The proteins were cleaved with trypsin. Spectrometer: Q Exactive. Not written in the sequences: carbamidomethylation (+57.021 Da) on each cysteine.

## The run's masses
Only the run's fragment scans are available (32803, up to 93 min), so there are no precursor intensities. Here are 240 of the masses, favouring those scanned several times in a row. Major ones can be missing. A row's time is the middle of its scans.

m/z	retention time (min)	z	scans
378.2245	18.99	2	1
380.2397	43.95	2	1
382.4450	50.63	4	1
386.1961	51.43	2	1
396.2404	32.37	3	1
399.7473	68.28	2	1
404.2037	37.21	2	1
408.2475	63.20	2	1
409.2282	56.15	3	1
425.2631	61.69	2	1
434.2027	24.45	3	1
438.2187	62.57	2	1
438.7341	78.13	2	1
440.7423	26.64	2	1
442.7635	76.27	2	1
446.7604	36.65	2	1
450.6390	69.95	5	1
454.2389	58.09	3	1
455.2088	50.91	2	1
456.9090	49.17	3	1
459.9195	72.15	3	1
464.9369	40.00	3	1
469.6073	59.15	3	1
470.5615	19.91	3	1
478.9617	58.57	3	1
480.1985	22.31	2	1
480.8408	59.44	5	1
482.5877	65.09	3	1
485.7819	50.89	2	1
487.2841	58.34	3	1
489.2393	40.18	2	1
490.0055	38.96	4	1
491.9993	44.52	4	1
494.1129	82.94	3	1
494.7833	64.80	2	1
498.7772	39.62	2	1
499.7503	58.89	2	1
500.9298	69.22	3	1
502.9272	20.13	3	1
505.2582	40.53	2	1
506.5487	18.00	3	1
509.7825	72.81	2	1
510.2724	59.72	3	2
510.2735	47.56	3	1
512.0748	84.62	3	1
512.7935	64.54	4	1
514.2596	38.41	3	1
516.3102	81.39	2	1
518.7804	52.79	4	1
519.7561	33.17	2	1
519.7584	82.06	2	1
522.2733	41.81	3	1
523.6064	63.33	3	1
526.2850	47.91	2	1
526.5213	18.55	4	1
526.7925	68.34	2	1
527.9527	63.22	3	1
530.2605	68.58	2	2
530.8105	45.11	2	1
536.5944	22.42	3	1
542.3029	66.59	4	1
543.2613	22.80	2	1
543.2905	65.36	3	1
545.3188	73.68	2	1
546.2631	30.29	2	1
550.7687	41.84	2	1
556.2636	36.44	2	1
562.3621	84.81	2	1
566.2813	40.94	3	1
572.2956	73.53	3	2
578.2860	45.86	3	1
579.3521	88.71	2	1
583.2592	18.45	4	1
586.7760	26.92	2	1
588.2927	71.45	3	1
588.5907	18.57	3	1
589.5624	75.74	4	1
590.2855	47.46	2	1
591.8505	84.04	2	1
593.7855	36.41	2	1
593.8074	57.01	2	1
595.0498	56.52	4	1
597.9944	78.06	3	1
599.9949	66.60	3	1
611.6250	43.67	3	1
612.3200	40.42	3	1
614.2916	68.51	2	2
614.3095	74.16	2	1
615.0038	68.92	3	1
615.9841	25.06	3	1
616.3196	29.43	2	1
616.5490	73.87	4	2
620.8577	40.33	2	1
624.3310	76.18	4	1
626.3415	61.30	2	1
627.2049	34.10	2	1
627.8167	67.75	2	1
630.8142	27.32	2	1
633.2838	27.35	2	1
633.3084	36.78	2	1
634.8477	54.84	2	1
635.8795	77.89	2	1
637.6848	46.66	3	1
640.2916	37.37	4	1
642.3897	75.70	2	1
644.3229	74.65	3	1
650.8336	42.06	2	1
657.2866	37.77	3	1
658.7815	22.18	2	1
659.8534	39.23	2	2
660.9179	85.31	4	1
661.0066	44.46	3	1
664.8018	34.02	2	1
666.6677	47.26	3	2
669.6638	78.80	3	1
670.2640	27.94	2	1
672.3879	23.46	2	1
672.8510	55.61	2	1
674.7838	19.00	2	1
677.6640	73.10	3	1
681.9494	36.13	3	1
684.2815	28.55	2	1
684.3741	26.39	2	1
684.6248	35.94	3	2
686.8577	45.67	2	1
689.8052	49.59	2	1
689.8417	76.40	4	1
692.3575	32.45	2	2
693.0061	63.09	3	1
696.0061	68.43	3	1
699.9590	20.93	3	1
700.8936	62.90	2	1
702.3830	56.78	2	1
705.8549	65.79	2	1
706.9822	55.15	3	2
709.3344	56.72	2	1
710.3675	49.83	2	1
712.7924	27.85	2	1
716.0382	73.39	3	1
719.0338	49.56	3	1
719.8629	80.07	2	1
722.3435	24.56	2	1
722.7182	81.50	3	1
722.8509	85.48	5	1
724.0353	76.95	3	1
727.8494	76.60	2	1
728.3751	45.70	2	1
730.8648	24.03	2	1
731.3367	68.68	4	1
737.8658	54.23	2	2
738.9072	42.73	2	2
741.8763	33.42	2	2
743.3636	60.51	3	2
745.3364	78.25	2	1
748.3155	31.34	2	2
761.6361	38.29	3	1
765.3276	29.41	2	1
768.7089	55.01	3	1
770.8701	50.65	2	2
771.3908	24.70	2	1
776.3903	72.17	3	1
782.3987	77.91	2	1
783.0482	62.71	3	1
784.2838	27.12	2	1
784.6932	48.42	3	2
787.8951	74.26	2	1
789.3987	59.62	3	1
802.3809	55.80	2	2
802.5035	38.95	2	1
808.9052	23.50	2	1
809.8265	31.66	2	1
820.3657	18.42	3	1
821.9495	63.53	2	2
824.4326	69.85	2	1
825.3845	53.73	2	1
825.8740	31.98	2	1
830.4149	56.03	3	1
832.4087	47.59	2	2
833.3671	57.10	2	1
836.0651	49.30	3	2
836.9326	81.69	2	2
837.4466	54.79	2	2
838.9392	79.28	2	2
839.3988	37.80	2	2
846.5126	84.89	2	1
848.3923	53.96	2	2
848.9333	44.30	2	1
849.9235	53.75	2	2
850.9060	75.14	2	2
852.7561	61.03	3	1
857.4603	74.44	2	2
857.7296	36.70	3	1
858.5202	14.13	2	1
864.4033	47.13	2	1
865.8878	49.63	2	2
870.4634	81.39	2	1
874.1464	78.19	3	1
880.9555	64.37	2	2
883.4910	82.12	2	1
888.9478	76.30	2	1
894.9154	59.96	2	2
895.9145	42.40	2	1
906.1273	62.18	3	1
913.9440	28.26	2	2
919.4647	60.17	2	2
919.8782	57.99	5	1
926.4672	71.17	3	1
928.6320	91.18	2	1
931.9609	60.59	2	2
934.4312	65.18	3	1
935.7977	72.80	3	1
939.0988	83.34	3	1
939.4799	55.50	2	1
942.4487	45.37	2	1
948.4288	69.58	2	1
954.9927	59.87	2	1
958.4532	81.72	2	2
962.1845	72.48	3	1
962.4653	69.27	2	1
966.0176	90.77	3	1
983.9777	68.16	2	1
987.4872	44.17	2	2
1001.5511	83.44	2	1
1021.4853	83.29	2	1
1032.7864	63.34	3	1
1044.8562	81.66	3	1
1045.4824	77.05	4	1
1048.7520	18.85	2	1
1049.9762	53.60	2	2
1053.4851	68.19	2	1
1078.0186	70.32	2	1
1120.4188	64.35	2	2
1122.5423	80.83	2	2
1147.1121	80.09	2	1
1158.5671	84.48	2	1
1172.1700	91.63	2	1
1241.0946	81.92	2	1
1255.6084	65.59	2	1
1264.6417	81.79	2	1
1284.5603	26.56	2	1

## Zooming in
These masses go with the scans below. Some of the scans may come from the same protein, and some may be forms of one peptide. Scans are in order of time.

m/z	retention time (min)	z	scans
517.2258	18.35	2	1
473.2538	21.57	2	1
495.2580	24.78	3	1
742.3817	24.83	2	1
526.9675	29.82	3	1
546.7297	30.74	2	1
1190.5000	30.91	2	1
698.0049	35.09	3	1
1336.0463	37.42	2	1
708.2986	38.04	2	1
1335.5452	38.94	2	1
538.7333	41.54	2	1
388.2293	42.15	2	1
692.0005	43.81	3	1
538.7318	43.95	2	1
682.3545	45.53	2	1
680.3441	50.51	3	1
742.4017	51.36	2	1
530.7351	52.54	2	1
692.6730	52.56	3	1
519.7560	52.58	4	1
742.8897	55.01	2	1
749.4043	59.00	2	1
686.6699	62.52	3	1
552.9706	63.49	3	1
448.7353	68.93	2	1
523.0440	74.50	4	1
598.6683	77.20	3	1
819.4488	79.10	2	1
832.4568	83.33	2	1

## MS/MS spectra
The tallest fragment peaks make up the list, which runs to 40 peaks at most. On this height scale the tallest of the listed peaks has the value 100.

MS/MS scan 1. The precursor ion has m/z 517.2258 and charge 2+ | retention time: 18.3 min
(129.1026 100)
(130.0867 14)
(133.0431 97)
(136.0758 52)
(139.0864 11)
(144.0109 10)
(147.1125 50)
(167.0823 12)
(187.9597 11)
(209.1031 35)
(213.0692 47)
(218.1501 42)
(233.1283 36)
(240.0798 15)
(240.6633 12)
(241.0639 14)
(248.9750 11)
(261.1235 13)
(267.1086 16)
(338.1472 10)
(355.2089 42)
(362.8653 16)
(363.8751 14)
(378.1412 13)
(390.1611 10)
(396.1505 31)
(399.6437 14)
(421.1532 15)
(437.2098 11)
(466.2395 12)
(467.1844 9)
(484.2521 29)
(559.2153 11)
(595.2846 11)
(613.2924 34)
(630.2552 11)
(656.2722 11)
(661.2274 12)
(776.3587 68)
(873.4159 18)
Plausible peptides:
#1 CPYEEHAK: 99%
Peak annotations: {"y1-H2O": 129.1026, "a1": 133.0431, "y6": 776.3587, "imm Y": 136.0758, "y1": 147.1125, "y2": 218.1501, "y3": 355.2089, "PY-CO internal": 233.1283, "HA internal": 209.1031, "y5": 613.2924, "EEH internal": 396.1505, "y4": 484.2521, "y7": 873.4159, "EH internal": 267.1086, "b2-H2O": 240.0798, "b3": 421.1532, "b6-H2O++": 399.6437, "y1-NH3": 130.0867, "EEH-H2O internal": 378.1412, "PY internal": 261.1235, "y4-H2O": 466.2395, "b5-H2O": 661.2274, "YEEH internal": 559.2153, "y5-H2O": 595.2846, "PYEEH internal": 656.2722, "y7++": 437.2098, "EHA internal": 338.1472}

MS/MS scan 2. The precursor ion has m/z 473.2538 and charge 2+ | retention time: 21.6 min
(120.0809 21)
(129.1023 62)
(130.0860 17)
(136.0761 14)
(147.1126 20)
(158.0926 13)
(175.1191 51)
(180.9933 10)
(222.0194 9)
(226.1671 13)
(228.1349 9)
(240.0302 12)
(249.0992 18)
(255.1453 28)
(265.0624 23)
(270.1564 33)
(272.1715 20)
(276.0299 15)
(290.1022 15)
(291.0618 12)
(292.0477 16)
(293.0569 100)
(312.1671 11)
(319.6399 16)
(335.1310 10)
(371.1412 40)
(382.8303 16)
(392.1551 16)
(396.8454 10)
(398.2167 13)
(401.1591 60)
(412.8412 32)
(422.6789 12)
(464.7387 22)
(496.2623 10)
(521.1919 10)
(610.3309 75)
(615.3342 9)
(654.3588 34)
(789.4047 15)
Plausible peptides:
#1 RGPQGFQR: 90%
Peak annotations: {"y1": 175.1191, "parent-NH3++": 464.7387, "imm F": 120.0809, "y7": 789.4047, "y1-NH3": 158.0926, "b5": 496.2623}

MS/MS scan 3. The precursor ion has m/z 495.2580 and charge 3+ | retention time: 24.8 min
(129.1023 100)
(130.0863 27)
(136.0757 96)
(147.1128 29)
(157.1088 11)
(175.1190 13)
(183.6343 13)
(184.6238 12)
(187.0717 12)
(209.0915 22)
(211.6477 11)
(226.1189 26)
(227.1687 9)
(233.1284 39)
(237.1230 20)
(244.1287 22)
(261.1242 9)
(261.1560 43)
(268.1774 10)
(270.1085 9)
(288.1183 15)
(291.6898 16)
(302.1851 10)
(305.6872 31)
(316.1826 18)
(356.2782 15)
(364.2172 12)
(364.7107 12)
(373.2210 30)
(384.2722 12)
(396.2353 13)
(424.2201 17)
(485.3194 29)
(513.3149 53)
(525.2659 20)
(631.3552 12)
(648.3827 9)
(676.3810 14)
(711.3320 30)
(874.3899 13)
Plausible peptides:
#1 RKVEPYGETYNK: 99%
Peak annotations: {"y1-H2O": 129.1023, "imm Y": 136.0757, "b4": 513.3149, "y2": 261.1560, "PY-CO internal": 233.1284, "b5++": 305.6872, "y6": 711.3320, "y1": 147.1128, "a4": 485.3194, "y1-NH3": 130.0863, "y2-NH3": 244.1287, "y4": 525.2659, "y3": 424.2201, "GET internal": 288.1183, "a3": 356.2782, "b3-H2O++": 183.6343, "y7": 874.3899, "GE internal": 187.0717, "b3": 384.2722, "b2-NH3": 268.1774, "PY internal": 261.1242, "GET-H2O internal": 270.1085}

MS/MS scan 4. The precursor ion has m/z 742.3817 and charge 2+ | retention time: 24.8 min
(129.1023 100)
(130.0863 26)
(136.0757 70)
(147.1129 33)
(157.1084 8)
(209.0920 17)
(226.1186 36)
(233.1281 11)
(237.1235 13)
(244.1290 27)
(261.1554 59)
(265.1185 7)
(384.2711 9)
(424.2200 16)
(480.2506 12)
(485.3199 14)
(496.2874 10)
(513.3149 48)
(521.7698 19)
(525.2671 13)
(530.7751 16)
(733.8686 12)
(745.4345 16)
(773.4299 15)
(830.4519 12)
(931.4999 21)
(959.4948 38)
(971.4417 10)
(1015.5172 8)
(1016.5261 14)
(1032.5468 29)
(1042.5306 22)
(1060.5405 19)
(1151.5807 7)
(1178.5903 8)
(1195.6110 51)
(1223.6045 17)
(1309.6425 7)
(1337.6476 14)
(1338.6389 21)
Same neutral mass as scan 3, in a different charge state and at about the same time. Shared peaks include scan 3's b3, b4, y1, y2, y3 and y4.
Plausible peptides:
#1 RKVEPYGETYNK: 99%
Peak annotations: {"y1-H2O": 129.1023, "imm Y": 136.0757, "y2": 261.1554, "a10": 1195.6110, "b4": 513.3149, "b8": 959.4948, "y1": 147.1129, "a9": 1032.5468, "y2-NH3": 244.1290, "y1-NH3": 130.0863, "b9-H2O": 1042.5306, "a8": 931.4999, "b9": 1060.5405, "b9-H2O++": 521.7698, "b10": 1223.6045, "b9++": 530.7751, "y3": 424.2200, "a6": 745.4345, "b6": 773.4299, "a4": 485.3199, "b11": 1337.6476, "TY-CO internal": 237.1235, "y4": 525.2671, "b7": 830.4519, "b8++": 480.2506, "parent-NH3++": 733.8686, "b4-NH3": 496.2874, "y8": 971.4417, "b3": 384.2711, "TY internal": 265.1185, "y11-H2O": 1309.6425}

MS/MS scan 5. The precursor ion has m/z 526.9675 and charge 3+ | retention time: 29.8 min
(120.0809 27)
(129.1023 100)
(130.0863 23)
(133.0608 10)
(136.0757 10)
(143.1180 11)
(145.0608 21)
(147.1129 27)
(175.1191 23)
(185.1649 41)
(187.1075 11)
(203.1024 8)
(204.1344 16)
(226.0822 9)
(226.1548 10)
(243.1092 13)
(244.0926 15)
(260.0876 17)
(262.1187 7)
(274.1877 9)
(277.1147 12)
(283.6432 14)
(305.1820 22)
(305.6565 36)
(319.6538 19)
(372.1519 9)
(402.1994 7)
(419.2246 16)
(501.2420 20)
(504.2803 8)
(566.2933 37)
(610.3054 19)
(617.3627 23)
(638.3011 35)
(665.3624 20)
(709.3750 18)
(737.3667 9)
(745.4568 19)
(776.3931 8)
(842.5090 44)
Plausible peptides:
#1 LVNQELHGQTALKK: 60%
#2 anything else: 40%
Peak annotations: {"y1-H2O": 129.1023, "a2": 185.1649, "b5-H2O": 566.2933, "y1": 147.1129, "y1-NH3": 130.0863, "y7": 745.4568}

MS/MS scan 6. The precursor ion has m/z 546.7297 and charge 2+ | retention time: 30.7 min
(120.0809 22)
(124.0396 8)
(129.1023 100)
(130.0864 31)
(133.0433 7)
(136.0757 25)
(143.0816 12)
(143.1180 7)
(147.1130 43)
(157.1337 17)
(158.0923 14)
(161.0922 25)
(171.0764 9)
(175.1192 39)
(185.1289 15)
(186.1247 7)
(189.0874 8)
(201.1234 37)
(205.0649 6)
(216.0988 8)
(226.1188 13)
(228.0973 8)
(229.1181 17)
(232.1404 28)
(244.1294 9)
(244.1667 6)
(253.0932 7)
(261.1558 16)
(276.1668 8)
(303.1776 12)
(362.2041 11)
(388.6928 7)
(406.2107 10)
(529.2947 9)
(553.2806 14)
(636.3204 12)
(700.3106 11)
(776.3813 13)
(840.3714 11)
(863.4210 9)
Plausible peptides:
#1 TSGM(+15.99)M(+15.99)FCVK: 99%
Peak annotations: {"y1-H2O": 129.1023, "y1": 147.1130, "y1-NH3": 130.0864, "a2": 161.0922, "imm F": 120.0809, "y4": 553.2806, "y5-CH4SO": 636.3204, "y7-CH4SO": 840.3714, "y5": 700.3106, "y3": 406.2107, "b2-H2O": 171.0764, "b3-H2O": 228.0973, "b2": 189.0874, "imm C(cam)": 133.0433}

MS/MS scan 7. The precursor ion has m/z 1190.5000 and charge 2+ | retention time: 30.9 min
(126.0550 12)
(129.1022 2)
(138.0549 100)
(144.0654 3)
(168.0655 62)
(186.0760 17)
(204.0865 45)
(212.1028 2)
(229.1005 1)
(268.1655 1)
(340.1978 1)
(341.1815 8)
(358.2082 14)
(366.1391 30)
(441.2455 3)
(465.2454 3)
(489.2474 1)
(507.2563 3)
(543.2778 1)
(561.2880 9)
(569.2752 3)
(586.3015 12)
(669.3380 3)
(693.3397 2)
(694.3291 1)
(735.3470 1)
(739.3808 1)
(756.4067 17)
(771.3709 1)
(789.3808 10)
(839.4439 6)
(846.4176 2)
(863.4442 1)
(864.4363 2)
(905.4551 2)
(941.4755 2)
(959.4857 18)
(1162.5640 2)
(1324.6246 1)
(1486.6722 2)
Plausible peptides:
#1 GIPMPN(+1622.58)K as its M+1 isotope: 90%
Peak annotations: {"oxonium HexNAc fragment": 138.0549, "oxonium HexNAc-2H2O": 168.0655, "oxonium HexNAc": 204.0865, "oxonium HexHexNAc": 366.1391, "Y1": 959.4857, "oxonium HexNAc-H2O": 186.0760, "Y0": 756.4067, "y3": 358.2082, "y5": 586.3015, "y3-NH3": 341.1815, "oxonium HexNAc fragment": 144.0654, "y5-NH3": 569.2752, "Y4": 1486.6722, "y1-H2O": 129.1022, "Y2": 1162.5640, "PN internal": 212.1028, "b3": 268.1655, "y3-H2O": 340.1978, "Y3": 1324.6246, "PM internal": 229.1005, "y4": 489.2474}

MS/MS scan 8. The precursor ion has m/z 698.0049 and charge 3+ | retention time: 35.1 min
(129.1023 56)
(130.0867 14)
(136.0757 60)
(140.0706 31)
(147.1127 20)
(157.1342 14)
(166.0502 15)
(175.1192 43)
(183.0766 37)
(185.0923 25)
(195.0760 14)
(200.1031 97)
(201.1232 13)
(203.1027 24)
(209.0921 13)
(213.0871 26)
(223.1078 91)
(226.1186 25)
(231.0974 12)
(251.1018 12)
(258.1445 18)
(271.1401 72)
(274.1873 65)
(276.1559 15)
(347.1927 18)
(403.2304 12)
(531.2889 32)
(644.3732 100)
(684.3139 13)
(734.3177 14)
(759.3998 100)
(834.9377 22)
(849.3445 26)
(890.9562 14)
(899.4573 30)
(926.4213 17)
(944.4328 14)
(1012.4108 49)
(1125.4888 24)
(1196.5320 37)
Plausible peptides:
#1 ETEGLREEM(+15.99)NKDLQEVR: 99%
Peak annotations: {"y5": 644.3732, "y6": 759.3998, "y2": 274.1873, "y1": 175.1192, "y4": 531.2889, "b2-H2O": 213.0871, "a2": 203.1027, "b8-H2O": 926.4213, "b8": 944.4328, "y3": 403.2304, "b2": 231.0974}

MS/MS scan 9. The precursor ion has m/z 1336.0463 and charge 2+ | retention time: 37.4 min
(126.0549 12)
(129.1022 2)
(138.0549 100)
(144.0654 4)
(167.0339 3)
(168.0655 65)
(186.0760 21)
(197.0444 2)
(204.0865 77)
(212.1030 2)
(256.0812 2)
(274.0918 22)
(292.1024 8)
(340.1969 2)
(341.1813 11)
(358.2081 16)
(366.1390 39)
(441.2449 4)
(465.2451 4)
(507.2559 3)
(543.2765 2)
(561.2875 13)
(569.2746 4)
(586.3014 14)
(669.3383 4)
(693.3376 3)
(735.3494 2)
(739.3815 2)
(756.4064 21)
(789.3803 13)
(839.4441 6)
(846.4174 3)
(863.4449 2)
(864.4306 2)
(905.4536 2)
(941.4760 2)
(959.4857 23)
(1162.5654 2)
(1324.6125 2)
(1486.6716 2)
Plausible peptides:
#1 GIPMPN(+1913.68)K as its M+1 isotope: 90%
Peak annotations: {"oxonium HexNAc fragment": 138.0549, "oxonium HexNAc": 204.0865, "oxonium HexNAc-2H2O": 168.0655, "oxonium HexHexNAc": 366.1390, "Y1": 959.4857, "oxonium NeuAc-H2O": 274.0918, "oxonium HexNAc-H2O": 186.0760, "Y0": 756.4064, "y3": 358.2081, "y5": 586.3014, "y3-NH3": 341.1813, "oxonium NeuAc": 292.1024, "oxonium HexNAc fragment": 144.0654, "y5-NH3": 569.2746, "Y4": 1486.6716, "Y2": 1162.5654, "PN internal": 212.1030, "Y3": 1324.6125, "y1-H2O": 129.1022, "y3-H2O": 340.1969}

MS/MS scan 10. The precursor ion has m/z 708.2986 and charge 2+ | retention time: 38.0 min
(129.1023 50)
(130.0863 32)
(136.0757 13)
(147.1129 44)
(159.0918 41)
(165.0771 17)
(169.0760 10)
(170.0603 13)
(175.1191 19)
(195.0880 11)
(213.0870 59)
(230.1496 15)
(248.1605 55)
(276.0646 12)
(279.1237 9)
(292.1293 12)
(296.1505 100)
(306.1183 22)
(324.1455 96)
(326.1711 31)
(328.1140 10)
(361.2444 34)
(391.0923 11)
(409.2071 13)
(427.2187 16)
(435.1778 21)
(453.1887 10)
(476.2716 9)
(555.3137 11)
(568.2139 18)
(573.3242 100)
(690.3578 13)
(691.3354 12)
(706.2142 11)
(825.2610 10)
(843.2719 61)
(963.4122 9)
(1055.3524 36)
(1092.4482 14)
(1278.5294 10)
Plausible peptides:
#1 HWEDCDPDLTK: 99%
Peak annotations: {"a2": 296.1505, "y5": 573.3242, "b2": 324.1455, "b6": 843.2719, "DP internal": 213.0870, "y2": 248.1605, "y1-H2O": 129.1023, "y1": 147.1129, "imm W": 159.0918, "b8": 1055.3524, "y3": 361.2444, "y1-NH3": 130.0863, "PDL internal": 326.1711, "b3-H2O": 435.1778, "b4": 568.2139, "PDLT internal": 427.2187, "y2-H2O": 230.1496, "y9": 1092.4482, "DC internal": 276.0646, "y5-H2O": 555.3137, "DCD internal": 391.0923, "y10": 1278.5294, "DPD internal": 328.1140, "b6-H2O": 825.2610, "b3": 453.1887, "y4": 476.2716, "y8": 963.4122}

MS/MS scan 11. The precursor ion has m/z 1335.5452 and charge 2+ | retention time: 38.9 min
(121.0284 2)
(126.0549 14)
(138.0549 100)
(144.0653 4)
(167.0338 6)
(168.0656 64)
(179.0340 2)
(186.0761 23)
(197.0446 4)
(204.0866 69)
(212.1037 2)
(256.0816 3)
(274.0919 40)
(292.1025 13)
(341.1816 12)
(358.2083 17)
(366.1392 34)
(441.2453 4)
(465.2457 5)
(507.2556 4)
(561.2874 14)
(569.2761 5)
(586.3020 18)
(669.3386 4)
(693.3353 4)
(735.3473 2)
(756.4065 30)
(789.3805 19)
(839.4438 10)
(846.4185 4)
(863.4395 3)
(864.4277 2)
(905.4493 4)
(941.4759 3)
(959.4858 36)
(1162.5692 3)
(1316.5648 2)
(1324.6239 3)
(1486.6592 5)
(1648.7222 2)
Plausible peptides:
#1 GIPMPN(+1913.68)K: 90%
Peak annotations: {"oxonium HexNAc fragment": 138.0549, "oxonium HexNAc": 204.0866, "oxonium HexNAc-2H2O": 168.0656, "oxonium NeuAc-H2O": 274.0919, "Y1": 959.4858, "oxonium HexHexNAc": 366.1392, "Y0": 756.4065, "oxonium HexNAc-H2O": 186.0761, "y5": 586.3020, "y3": 358.2083, "oxonium NeuAc": 292.1025, "y3-NH3": 341.1816, "Y4": 1486.6592, "y5-NH3": 569.2761, "oxonium HexNAc fragment": 144.0653, "Y3": 1324.6239, "Y2": 1162.5692, "PN internal": 212.1037, "Y5": 1648.7222}

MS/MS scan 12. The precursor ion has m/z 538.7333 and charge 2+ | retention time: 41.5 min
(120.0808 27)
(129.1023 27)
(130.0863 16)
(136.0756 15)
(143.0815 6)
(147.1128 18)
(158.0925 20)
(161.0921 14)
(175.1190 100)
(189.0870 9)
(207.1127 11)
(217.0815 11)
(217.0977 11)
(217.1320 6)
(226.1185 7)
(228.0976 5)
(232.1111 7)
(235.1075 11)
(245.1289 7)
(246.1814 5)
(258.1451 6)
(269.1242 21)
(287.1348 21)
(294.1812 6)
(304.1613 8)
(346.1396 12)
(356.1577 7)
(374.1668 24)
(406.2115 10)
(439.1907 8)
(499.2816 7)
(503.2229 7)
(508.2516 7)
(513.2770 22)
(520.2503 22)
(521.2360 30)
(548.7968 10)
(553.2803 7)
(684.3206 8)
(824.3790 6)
Against scan 6, this peptide measures about 15.99 Da lighter. Shared peaks include scan 6's b2, y1, y3 and y4. Moved by the same mass: scan 6's y5 to 684.3206.
Plausible peptides:
#1 TSGM(+15.99)MFCVK: 95%
Peak annotations: {"imm F": 120.0808, "y1-H2O": 129.1023, "y1": 147.1128, "y1-NH3": 130.0863, "a2": 161.0921, "y3": 406.2115, "b2": 189.0870, "y5": 684.3206, "y4": 553.2803, "y7-CH4SO": 824.3790, "b3-H2O": 228.0976, "y2": 246.1814}

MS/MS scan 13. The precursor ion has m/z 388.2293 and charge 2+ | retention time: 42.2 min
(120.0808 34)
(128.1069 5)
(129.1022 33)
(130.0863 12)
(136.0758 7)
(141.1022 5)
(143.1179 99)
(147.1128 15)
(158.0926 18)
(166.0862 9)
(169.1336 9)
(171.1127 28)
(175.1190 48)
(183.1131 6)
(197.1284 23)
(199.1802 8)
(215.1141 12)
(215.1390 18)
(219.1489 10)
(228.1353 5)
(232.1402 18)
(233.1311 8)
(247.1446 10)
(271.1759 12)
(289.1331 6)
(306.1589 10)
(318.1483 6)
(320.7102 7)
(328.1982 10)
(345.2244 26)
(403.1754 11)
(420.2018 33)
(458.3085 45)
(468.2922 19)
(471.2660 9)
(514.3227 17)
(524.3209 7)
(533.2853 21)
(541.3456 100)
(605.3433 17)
Plausible peptides:
#1 AVM(+15.99)LLGR: 99%
Peak annotations: {"y5-CH4SO": 541.3456, "a2": 143.1179, "y1": 175.1190, "y4": 458.3085, "b2": 171.1127, "y3": 345.2244, "y2": 232.1402, "y1-NH3": 158.0926, "y5": 605.3433, "y2-NH3": 215.1141, "y3-NH3": 328.1982, "b3": 318.1483}

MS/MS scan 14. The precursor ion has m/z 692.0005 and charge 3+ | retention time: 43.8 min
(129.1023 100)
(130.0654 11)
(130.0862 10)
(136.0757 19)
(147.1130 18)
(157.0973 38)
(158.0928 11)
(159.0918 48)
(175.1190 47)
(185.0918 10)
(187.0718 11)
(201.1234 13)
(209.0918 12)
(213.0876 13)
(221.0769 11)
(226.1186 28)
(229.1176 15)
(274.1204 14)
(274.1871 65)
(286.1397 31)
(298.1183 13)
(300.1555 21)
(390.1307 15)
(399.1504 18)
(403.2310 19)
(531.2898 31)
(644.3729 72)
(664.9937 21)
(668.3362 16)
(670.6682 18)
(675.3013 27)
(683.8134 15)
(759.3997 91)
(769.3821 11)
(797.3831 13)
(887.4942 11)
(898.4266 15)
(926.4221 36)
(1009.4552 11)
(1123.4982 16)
Plausible peptides:
#1 ETEGLRE(-18.01)EM(+15.99)NKDLQEVR: 30%
#2 ETEGLREE(-18.01)M(+15.99)NKDLQEVR: 20%
#3 ET(-18.01)EGLREEM(+15.99)NKDLQEVR: 15%
#4 ETE(-18.01)GLREEM(+15.99)NKDLQEVR: 10%
#5 anything else: 25%
Too few site-determining ions to place the modification firmly.
Peak annotations, taking the likeliest candidate: {"y6": 759.3997, "y5": 644.3729, "y2": 274.1871, "y1": 175.1190, "b8": 926.4221, "y4": 531.2898, "EGL internal": 300.1555, "y3": 403.2310, "parent-CH4SO+++": 670.6682, "b4-H2O": 399.1504, "b10-CH4SO": 1123.4982, "b6-H2O": 668.3362, "DL internal": 229.1176, "a8": 898.4266, "DL-CO internal": 201.1234, "b7": 797.3831, "b2-H2O": 213.0876, "b9-CH4SO": 1009.4552, "a7": 769.3821, "EG internal": 187.0718, "y1-NH3": 158.0928, "y7": 887.4942}

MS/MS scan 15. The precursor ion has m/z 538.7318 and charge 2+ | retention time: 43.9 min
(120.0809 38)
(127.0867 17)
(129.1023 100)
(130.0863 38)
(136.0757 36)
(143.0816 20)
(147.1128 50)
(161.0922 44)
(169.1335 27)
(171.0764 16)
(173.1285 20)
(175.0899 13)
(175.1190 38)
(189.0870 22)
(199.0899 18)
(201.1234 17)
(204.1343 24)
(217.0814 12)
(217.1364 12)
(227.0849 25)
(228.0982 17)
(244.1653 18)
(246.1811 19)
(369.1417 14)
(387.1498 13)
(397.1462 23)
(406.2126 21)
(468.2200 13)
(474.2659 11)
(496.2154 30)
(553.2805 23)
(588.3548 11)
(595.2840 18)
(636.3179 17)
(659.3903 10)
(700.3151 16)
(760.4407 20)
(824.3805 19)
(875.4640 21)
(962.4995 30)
Same precursor as scan 12, but 2 min later. A modification may sit on another residue here, which would move the fragments between the two sites. Recurring here: that scan's b2, y1, y2, y3 and y4.
Plausible peptides:
#1 TSGMM(+15.99)FCVK: 98%
Peak annotations: {"y1-H2O": 129.1023, "y1": 147.1128, "a2": 161.0922, "imm F": 120.0809, "y1-NH3": 130.0863, "y4": 553.2805, "b2": 189.0870, "y3": 406.2126, "y7-CH4SO": 824.3805, "y2": 246.1811, "y5-CH4SO": 636.3179, "b3-H2O": 228.0982, "b2-H2O": 171.0764, "y5": 700.3151}

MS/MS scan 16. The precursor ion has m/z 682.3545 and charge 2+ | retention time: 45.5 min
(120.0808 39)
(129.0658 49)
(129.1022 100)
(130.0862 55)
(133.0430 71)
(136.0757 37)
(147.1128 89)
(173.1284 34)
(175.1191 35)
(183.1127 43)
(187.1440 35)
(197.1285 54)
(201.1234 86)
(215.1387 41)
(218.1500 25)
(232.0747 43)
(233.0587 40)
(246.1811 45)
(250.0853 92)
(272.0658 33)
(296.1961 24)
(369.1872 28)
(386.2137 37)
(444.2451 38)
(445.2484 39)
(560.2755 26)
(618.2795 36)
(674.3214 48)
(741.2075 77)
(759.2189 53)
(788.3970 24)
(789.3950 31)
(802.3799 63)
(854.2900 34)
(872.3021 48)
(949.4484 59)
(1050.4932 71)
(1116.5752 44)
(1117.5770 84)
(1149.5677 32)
Plausible peptides:
#1 LTVTFQNSSPNR: 99%
Peak annotations: {"y9": 1050.4932, "y7": 802.3799, "y8": 949.4484, "b2-H2O": 197.1285, "y6": 674.3214, "b2": 215.1387, "imm F": 120.0808, "y3": 386.2137, "y1": 175.1191, "a2": 187.1440, "y10": 1149.5677, "y3-NH3": 369.1872, "y5": 560.2755, "b3-H2O": 296.1961}

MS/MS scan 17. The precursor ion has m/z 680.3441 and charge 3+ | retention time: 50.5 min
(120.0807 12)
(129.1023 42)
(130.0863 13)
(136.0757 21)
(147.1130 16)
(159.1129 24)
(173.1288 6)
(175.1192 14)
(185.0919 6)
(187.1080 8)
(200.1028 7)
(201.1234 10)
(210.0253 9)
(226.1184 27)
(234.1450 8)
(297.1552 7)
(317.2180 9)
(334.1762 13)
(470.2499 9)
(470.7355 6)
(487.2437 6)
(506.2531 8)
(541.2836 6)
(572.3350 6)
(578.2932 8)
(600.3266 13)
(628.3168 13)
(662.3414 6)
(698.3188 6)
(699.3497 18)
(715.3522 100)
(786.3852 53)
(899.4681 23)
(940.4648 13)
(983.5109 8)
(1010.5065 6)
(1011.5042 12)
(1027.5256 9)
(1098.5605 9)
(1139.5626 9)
Plausible peptides:
#1 RGSWLDPQAQISASAHASR as its M+1 isotope: 99%
Peak annotations: {"b6": 715.3522, "y8": 786.3852, "PQ internal": 226.1184, "y9": 899.4681, "y7": 699.3497, "y1": 175.1192, "b5": 600.3266, "y6": 628.3168, "b8": 940.4648, "b9": 1011.5042, "IS internal": 201.1234, "y11": 1098.5605, "b10": 1139.5626, "y10": 1027.5256, "y4": 470.2499, "b9++": 506.2531, "a9": 983.5109, "QA internal": 200.1028, "PQA internal": 297.1552, "y5": 541.2836, "b4": 487.2437, "y13++": 662.3414, "IS-CO internal": 173.1288, "b8++": 470.7355, "y10-NH3": 1010.5065, "b6-NH3": 698.3188}

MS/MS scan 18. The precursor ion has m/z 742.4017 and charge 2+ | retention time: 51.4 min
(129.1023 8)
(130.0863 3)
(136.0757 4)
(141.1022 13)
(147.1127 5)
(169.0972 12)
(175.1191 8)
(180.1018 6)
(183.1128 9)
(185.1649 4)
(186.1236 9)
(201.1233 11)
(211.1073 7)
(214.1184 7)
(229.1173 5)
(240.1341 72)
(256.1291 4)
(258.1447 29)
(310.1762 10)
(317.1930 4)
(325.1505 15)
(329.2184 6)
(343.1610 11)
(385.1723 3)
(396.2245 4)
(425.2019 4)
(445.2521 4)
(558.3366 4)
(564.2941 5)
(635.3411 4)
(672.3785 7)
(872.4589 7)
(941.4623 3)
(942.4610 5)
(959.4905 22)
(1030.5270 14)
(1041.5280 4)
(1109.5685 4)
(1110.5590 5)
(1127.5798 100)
Plausible peptides:
#1 GSLVPASEANLQAAR: 90%
Peak annotations: {"y11": 1127.5798, "b3-H2O": 240.1341, "b3": 258.1447, "y9": 959.4905, "y10": 1030.5270, "PA-CO internal": 141.1022, "PA internal": 169.0972, "SL internal": 201.1233, "SL-H2O internal": 183.1128, "y1": 175.1191, "y6": 672.3785, "y8": 872.4589, "y11++": 564.2941, "y9-NH3": 942.4610, "y11-NH3": 1110.5590, "PAS internal": 256.1291, "y4": 445.2521, "y3": 317.1930, "y5": 558.3366, "y11-H2O": 1109.5685, "PASE internal": 385.1723}

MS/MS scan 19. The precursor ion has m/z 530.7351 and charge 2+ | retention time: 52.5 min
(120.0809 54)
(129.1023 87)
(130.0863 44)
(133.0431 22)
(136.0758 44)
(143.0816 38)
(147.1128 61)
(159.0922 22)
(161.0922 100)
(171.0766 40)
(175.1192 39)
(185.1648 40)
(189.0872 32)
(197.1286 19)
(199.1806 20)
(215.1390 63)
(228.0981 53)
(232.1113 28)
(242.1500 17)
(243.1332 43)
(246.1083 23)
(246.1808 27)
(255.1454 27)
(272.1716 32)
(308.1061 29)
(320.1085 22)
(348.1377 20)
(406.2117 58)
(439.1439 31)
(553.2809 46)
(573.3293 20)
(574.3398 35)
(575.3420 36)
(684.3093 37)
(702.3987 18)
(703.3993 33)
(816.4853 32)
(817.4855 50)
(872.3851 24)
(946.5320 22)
Compared with scan 15, the neutral mass is about 15.99 Da lighter. Shared peaks include scan 15's b2, y1, y2, y3 and y4.
Plausible peptides:
#1 TSGMMFCVK: 99%
Peak annotations: {"a2": 161.0922, "y1-H2O": 129.1023, "y1": 147.1128, "y3": 406.2117, "imm F": 120.0809, "b3-H2O": 228.0981, "y4": 553.2809, "y1-NH3": 130.0863, "b2-H2O": 171.0766, "b2": 189.0872, "MFC internal": 439.1439, "FC internal": 308.1061, "y2": 246.1808, "y7": 872.3851, "b3": 246.1083, "GMM internal": 320.1085, "imm C(cam)": 133.0431}

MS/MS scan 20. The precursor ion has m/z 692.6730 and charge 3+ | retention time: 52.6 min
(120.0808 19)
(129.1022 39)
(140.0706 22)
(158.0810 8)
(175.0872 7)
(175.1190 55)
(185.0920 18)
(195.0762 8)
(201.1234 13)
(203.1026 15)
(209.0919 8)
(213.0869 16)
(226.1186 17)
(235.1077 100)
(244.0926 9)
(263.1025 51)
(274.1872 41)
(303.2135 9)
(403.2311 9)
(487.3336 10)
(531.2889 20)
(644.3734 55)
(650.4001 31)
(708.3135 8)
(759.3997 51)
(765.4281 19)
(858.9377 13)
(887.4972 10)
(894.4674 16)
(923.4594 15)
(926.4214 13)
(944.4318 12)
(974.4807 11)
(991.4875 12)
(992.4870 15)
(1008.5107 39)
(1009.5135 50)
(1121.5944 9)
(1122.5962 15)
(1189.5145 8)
Relative to scan 8, the neutral mass is about 16.00 Da lighter. Shared peaks include that scan's b8, y1, y2, y3, y4, y5 and y6.
Plausible peptides:
#1 ETEGLREEMNKDLQEVR: 99%
Peak annotations: {"y1": 175.1190, "y5": 644.3734, "y6": 759.3997, "y2": 274.1872, "y4": 531.2889, "b2-H2O": 213.0869, "y15++": 923.4594, "a2": 203.1026, "y14++": 858.9377, "b8-H2O": 926.4214, "b8": 944.4318, "y7": 887.4972, "y3": 403.2311, "b10": 1189.5145, "b12-NH3++": 708.3135}

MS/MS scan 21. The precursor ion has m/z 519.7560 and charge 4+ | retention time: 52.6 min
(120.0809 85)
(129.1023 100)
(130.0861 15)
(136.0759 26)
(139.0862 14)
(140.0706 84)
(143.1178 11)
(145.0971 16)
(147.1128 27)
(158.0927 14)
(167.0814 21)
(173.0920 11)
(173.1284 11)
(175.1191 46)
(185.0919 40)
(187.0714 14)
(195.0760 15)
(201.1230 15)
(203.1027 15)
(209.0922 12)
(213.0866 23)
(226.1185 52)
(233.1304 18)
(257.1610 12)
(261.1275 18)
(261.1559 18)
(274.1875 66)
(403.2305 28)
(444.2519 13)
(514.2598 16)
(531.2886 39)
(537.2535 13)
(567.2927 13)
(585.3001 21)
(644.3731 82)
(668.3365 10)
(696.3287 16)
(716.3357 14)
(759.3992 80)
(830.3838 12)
Same neutral mass as scan 20, at another charge and at about the same time. The peaks in common include that scan's y1, y2, y3, y4, y5 and y6.
Plausible peptides:
#1 ETEGLREEMNKDLQEVR: 90%
Peak annotations: {"y5": 644.3731, "y6": 759.3992, "y2": 274.1875, "y1": 175.1191, "y4": 531.2886, "y3": 403.2305, "b2-H2O": 213.0866, "y4-NH3": 514.2598, "a2": 203.1027, "y1-NH3": 158.0927, "y7++": 444.2519, "y2-NH3": 257.1610, "b6-H2O": 668.3365}

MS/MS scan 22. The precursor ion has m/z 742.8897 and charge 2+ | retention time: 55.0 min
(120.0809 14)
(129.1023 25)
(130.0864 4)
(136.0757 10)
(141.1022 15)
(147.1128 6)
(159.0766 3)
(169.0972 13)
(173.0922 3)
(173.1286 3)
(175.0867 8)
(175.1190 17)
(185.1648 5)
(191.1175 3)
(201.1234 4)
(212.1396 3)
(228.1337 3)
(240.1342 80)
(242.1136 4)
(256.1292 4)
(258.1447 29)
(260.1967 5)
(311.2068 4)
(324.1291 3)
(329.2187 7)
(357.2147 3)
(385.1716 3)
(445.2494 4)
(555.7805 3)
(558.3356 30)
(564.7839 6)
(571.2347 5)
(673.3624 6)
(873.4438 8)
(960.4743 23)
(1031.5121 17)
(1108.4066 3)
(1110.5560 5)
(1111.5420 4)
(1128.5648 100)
Relative to scan 18, the neutral mass is about 0.98 Da heavier. The peaks in common include scan 18's b3, y1, y4 and y5. Shifted by that mass: scan 18's y6 to 673.3624, y8 to 873.4438, y9 to 960.4743, y10 to 1031.5121, y11 to 1128.5648.
Plausible peptides:
#1 GSLVPASEAN(+0.98)LQAAR: 99%
Peak annotations: {"y11": 1128.5648, "b3-H2O": 240.1342, "y5": 558.3356, "b3": 258.1447, "y9": 960.4743, "y10": 1031.5121, "y1": 175.1190, "PA-CO internal": 141.1022, "PA internal": 169.0972, "y8": 873.4438, "a4": 329.2187, "y6": 673.3624, "y11++": 564.7839, "PASEAN(+0.98) internal": 571.2347, "y11-H2O": 1110.5560, "y11-NH3": 1111.5420, "SL internal": 201.1234, "y4": 445.2494, "PAS internal": 256.1292, "SL-CO internal": 173.1286, "AS internal": 159.0766, "y11-H2O++": 555.7805, "PASE internal": 385.1716, "b4": 357.2147}

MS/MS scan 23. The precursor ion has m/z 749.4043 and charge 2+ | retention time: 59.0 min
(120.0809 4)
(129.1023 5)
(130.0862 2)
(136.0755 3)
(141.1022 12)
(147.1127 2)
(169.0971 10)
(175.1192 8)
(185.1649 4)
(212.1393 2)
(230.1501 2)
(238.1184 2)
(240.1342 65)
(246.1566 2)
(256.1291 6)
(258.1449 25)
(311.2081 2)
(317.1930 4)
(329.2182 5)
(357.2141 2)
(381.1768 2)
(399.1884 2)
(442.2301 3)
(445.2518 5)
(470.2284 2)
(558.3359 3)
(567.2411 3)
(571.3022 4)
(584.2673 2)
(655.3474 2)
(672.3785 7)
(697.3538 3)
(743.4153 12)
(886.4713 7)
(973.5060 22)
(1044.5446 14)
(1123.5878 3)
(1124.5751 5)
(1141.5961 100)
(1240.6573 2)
Relative to scan 18, the neutral mass is about 14.01 Da heavier. Recurring here: that scan's b3, y1, y3, y4, y5 and y6. Shifted by that mass, divided by the ion's charge: scan 18's y8 to 886.4713, y9 to 973.5060, y10 to 1044.5446, y11 to 1141.5961, y11++ to 571.3022.
Plausible peptides:
#1 GSLVPASE(+14.02)ANLQAAR: 90%
Peak annotations: {"y11": 1141.5961, "b3-H2O": 240.1342, "b3": 258.1449, "y9": 973.5060, "y10": 1044.5446, "PA-CO internal": 141.1022, "y7": 743.4153, "PA internal": 169.0971, "y1": 175.1192, "y6": 672.3785, "y8": 886.4713, "PAS internal": 256.1291, "a4": 329.2182, "y4": 445.2518, "y11-NH3": 1124.5751, "y11++": 571.3022, "y3": 317.1930, "y5": 558.3359, "y11-H2O": 1123.5878, "E(+14.02)ANL internal": 442.2301, "PASE(+14.02)A internal": 470.2284, "a3": 230.1501, "PASE(+14.02)AN internal": 584.2673, "y6-NH3": 655.3474, "PAS-H2O internal": 238.1184, "y2": 246.1566, "PASE(+14.02) internal": 399.1884, "y12": 1240.6573, "b4": 357.2141}

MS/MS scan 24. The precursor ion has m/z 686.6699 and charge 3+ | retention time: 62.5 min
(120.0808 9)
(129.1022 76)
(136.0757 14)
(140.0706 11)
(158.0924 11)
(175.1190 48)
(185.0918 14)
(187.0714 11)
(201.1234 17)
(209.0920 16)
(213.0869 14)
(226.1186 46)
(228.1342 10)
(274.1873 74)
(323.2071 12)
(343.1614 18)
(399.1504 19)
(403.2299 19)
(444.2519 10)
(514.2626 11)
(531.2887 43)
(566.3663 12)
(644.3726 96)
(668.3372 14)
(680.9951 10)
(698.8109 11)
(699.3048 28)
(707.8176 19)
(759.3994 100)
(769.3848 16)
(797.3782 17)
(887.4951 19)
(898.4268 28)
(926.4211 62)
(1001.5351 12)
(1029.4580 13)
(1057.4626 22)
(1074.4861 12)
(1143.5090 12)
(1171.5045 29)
Plausible peptides:
#1 ETEGLRE(-18.01)EMNKDLQEVR: 30%
#2 ETEGLREE(-18.01)MNKDLQEVR: 20%
#3 ET(-18.01)EGLREEMNKDLQEVR: 15%
#4 ETE(-18.01)GLREEMNKDLQEVR: 10%
#5 anything else: 25%
Too few site-determining ions to place the modification firmly.
Peak annotations, taking the likeliest candidate: {"y6": 759.3994, "y5": 644.3726, "y2": 274.1873, "b8": 926.4211, "y1": 175.1190, "y4": 531.2887, "b10": 1171.5045, "b12-NH3++": 699.3048, "a8": 898.4268, "b9": 1057.4626, "b12++": 707.8176, "y3": 403.2299, "y7": 887.4951, "b4-H2O": 399.1504, "b7": 797.3782, "a7": 769.3848, "b6-H2O": 668.3372, "b2-H2O": 213.0869, "y8": 1001.5351, "a10": 1143.5090, "EG internal": 187.0714, "b12-H2O++": 698.8109, "y1-NH3": 158.0924, "y4-NH3": 514.2626, "parent-NH3+++": 680.9951, "y7++": 444.2519}

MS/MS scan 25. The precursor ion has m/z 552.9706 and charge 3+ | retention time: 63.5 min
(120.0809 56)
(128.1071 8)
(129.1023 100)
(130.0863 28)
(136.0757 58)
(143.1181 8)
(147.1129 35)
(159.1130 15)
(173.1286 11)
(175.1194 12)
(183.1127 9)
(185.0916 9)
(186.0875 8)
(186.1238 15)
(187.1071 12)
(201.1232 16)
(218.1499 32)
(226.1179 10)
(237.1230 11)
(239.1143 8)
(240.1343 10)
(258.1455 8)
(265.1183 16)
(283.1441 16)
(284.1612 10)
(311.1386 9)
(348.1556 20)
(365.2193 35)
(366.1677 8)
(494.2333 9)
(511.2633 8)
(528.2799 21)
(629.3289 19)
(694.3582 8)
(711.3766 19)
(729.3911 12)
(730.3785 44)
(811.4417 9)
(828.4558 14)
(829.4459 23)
Plausible peptides:
#1 GKGQGTLSVVTTYFAK: 99%
Peak annotations: {"y1-H2O": 129.1023, "imm Y": 136.0757, "imm F": 120.0809, "y6": 730.3785, "y3": 365.2193, "y1": 147.1129, "y2": 218.1499, "y1-NH3": 130.0863, "y7": 829.4459, "y4": 528.2799, "TTY-H2O internal": 348.1556, "y5": 629.3289, "b8-H2O": 711.3766, "YF-CO internal": 283.1441, "y2-NH3": 201.1232, "TY internal": 265.1183, "SV-CO internal": 159.1130, "b2": 186.1238, "b9": 828.4558, "SV internal": 187.1071, "b8": 729.3911, "TY-CO internal": 237.1230, "b3-NH3": 226.1179, "YF internal": 311.1386, "y3++": 183.1127, "TTY internal": 366.1677, "GQ internal": 186.0875, "b6-H2O": 511.2633}

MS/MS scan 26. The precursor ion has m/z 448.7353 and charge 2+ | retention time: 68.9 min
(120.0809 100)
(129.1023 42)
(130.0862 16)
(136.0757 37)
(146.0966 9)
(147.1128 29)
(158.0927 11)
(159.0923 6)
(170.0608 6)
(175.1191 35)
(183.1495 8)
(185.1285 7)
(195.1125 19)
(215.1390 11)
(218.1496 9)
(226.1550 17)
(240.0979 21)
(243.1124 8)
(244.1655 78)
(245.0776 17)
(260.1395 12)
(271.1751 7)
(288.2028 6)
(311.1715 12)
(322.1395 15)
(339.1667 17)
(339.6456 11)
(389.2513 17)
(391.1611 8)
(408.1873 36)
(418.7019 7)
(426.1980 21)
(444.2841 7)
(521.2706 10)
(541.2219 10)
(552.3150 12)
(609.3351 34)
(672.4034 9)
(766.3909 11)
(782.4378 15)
Plausible peptides:
#1 KMADYLR: 75%
#2 DEVYTIR as its M+1 isotope: 10%
#3 anything else: 15%
More than one peptide fits the precursor and some of the fragments.
Peak annotations, taking the likeliest candidate: {"imm Y": 136.0757, "y1": 175.1191, "b2": 260.1395, "y1-NH3": 158.0927, "b2-NH3": 243.1124, "y2-NH3": 271.1751, "y2": 288.2028}

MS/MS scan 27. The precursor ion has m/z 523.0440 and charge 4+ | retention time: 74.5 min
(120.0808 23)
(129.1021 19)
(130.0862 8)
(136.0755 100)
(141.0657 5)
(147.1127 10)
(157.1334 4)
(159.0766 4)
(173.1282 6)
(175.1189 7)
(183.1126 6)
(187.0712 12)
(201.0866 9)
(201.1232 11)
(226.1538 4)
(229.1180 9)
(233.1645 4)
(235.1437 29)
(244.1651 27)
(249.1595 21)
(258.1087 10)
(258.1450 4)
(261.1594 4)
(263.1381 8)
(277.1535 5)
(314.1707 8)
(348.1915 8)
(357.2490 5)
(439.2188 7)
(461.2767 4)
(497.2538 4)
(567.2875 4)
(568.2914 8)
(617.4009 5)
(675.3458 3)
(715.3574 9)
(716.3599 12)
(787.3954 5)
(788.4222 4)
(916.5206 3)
Plausible peptides:
#1 YVYIAELLAHKIHVYEK: 90%
Peak annotations: {"imm Y": 136.0755, "a2": 235.1437, "YI-CO internal": 249.1595, "y1-H2O": 129.1021, "y1": 147.1127, "AE internal": 201.0866, "b2": 263.1381, "YIA internal": 348.1915, "IAE internal": 314.1707, "y1-NH3": 130.0862, "y3": 439.2188, "YI internal": 277.1535, "y6": 788.4222, "y2-H2O": 258.1450, "y5": 675.3458, "y7": 916.5206}

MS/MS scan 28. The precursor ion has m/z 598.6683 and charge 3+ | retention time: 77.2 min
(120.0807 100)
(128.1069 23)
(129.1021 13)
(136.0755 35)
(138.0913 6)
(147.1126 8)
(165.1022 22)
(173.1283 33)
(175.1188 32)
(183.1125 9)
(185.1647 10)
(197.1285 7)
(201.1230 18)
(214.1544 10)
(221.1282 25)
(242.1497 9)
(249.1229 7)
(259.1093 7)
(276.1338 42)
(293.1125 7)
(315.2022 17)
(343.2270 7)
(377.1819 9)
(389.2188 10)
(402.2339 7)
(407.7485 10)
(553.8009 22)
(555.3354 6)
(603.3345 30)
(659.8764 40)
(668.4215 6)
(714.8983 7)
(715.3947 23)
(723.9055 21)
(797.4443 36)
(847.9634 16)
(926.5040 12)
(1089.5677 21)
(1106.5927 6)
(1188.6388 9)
Plausible peptides:
#1 VTFQLVYEELLQRR: 99%
Peak annotations: {"imm F": 120.0807, "FQ internal": 276.1338, "y10++": 659.8764, "y12++": 797.4443, "imm Y": 136.0755, "a2": 173.1283, "y1": 175.1188, "y9++": 603.3345, "TF-CO internal": 221.1282, "y11-NH3++": 715.3947, "y8++": 553.8009, "y8-NH3": 1089.5677, "y11++": 723.9055, "b2": 201.1230, "y13++": 847.9634, "y7-NH3": 926.5040, "FQL internal": 389.2188, "y6++": 407.7485, "QL-CO internal": 214.1544, "b2-H2O": 183.1125, "y9-NH3": 1188.6388, "TFQ internal": 377.1819, "QL internal": 242.1497, "TF internal": 249.1229, "YE internal": 293.1125, "y5++": 343.2270, "y11-H2O++": 714.8983, "y4-NH3": 555.3354, "y5-NH3": 668.4215, "y8": 1106.5927}

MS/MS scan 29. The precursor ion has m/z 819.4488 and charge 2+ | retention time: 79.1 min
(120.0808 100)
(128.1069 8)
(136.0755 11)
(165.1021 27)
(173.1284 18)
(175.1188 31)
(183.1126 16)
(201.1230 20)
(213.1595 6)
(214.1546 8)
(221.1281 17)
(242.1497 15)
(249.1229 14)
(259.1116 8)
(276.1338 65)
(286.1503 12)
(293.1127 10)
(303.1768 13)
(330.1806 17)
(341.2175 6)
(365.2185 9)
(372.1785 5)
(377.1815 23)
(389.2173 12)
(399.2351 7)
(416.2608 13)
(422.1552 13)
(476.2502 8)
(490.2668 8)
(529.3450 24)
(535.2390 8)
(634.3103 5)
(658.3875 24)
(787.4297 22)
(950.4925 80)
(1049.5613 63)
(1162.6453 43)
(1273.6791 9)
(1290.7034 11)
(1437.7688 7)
Against scan 28, the neutral mass is about 156.10 Da lighter. The peaks in common include scan 28's b2 and y1. Moved by the same mass: scan 28's y8 to 950.4925 (y7 here).
Plausible peptides:
#1 VTFQLVYEELLQR: 99%
Peak annotations: {"imm F": 120.0808, "y7": 950.4925, "FQ internal": 276.1338, "y8": 1049.5613, "y9": 1162.6453, "y1": 175.1188, "y5": 658.3875, "y4": 529.3450, "TFQ internal": 377.1815, "y6": 787.4297, "b2": 201.1230, "a2": 173.1284, "b3-H2O": 330.1806, "TF-CO internal": 221.1281, "b2-H2O": 183.1126, "QL internal": 242.1497, "TF internal": 249.1229, "y2": 303.1768, "y3": 416.2608, "YEE internal": 422.1552, "FQL internal": 389.2173, "y2-NH3": 286.1503, "imm Y": 136.0755, "y10": 1290.7034, "YE internal": 293.1127, "y10-NH3": 1273.6791, "QL-CO internal": 214.1546, "TFQL internal": 490.2668, "YEEL internal": 535.2390, "b4": 476.2502, "y11": 1437.7688, "y3-NH3": 399.2351, "QLV internal": 341.2175, "LV internal": 213.1595, "EEL internal": 372.1785}

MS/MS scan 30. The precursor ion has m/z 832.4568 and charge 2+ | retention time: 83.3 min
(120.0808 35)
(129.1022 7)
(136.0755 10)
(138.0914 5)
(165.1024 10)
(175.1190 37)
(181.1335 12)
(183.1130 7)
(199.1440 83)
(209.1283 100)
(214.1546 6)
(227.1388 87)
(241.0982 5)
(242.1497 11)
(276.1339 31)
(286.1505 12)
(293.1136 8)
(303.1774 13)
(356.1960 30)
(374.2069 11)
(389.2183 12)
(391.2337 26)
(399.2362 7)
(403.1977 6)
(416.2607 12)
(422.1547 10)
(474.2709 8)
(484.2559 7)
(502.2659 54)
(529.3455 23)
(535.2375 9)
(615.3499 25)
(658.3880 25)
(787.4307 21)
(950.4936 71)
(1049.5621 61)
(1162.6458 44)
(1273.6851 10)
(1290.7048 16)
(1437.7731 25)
Compared with scan 29, the neutral mass is about 26.02 Da heavier. Recurring here: scan 29's y4, y5, y6, y7, y8, y9, y10 and y11. Shifted by that mass: that scan's b2 to 227.1388, b4 to 502.2659.
Plausible peptides:
#1 (+26.02)-VTFQLVYEELLQR: 85%
#2 anything else: 15%
Peak annotations: {"b2-H2O": 209.1283, "b2": 227.1388, "a2": 199.1440, "y7": 950.4936, "y8": 1049.5621, "b4": 502.2659, "y9": 1162.6458, "y1": 175.1190, "imm F": 120.0808, "FQ internal": 276.1339, "b3-H2O": 356.1960, "y5": 658.3880, "y11": 1437.7731, "b5": 615.3499, "y4": 529.3455, "y6": 787.4307, "y10": 1290.7048, "y2": 303.1774, "y2-NH3": 286.1505, "FQL internal": 389.2183, "y3": 416.2607, "QL internal": 242.1497, "b3": 374.2069, "YEE internal": 422.1547, "imm Y": 136.0755, "y10-NH3": 1273.6851, "YEEL internal": 535.2375, "a4": 474.2709, "YE internal": 293.1136, "b4-H2O": 484.2559, "y3-NH3": 399.2362, "QL-CO internal": 214.1546}

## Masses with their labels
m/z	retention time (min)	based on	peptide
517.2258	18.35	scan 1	CPYEEHAK
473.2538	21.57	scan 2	RGPQGFQR
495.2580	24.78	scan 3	RKVEPYGETYNK
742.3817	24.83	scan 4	RKVEPYGETYNK
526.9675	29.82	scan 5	LVNQELHGQTALKK (uncertain)
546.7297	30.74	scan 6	TSGM(+15.99)M(+15.99)FCVK
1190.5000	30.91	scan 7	GIPMPN(+1622.58)K as its M+1 isotope
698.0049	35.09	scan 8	ETEGLREEM(+15.99)NKDLQEVR
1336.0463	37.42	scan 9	GIPMPN(+1913.68)K as its M+1 isotope
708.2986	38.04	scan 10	HWEDCDPDLTK
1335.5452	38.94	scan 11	GIPMPN(+1913.68)K
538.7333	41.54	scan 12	TSGM(+15.99)MFCVK
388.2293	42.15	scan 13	AVM(+15.99)LLGR
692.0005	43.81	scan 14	ETEGLRE(-18.01)EM(+15.99)NKDLQEVR (only a guess)
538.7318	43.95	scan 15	TSGMM(+15.99)FCVK
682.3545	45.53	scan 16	LTVTFQNSSPNR
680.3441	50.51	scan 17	RGSWLDPQAQISASAHASR as its M+1 isotope
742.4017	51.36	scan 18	GSLVPASEANLQAAR
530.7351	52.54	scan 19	TSGMMFCVK
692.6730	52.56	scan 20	ETEGLREEMNKDLQEVR
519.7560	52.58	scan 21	ETEGLREEMNKDLQEVR
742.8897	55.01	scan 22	GSLVPASEAN(+0.98)LQAAR
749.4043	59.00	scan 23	GSLVPASE(+14.02)ANLQAAR
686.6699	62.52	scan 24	ETEGLRE(-18.01)EMNKDLQEVR (only a guess)
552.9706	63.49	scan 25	GKGQGTLSVVTTYFAK
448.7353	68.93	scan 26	KMADYLR (uncertain)
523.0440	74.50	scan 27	YVYIAELLAHKIHVYEK
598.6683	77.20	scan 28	VTFQLVYEELLQRR
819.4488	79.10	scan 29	VTFQLVYEELLQR
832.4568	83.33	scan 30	(+26.02)-VTFQLVYEELLQR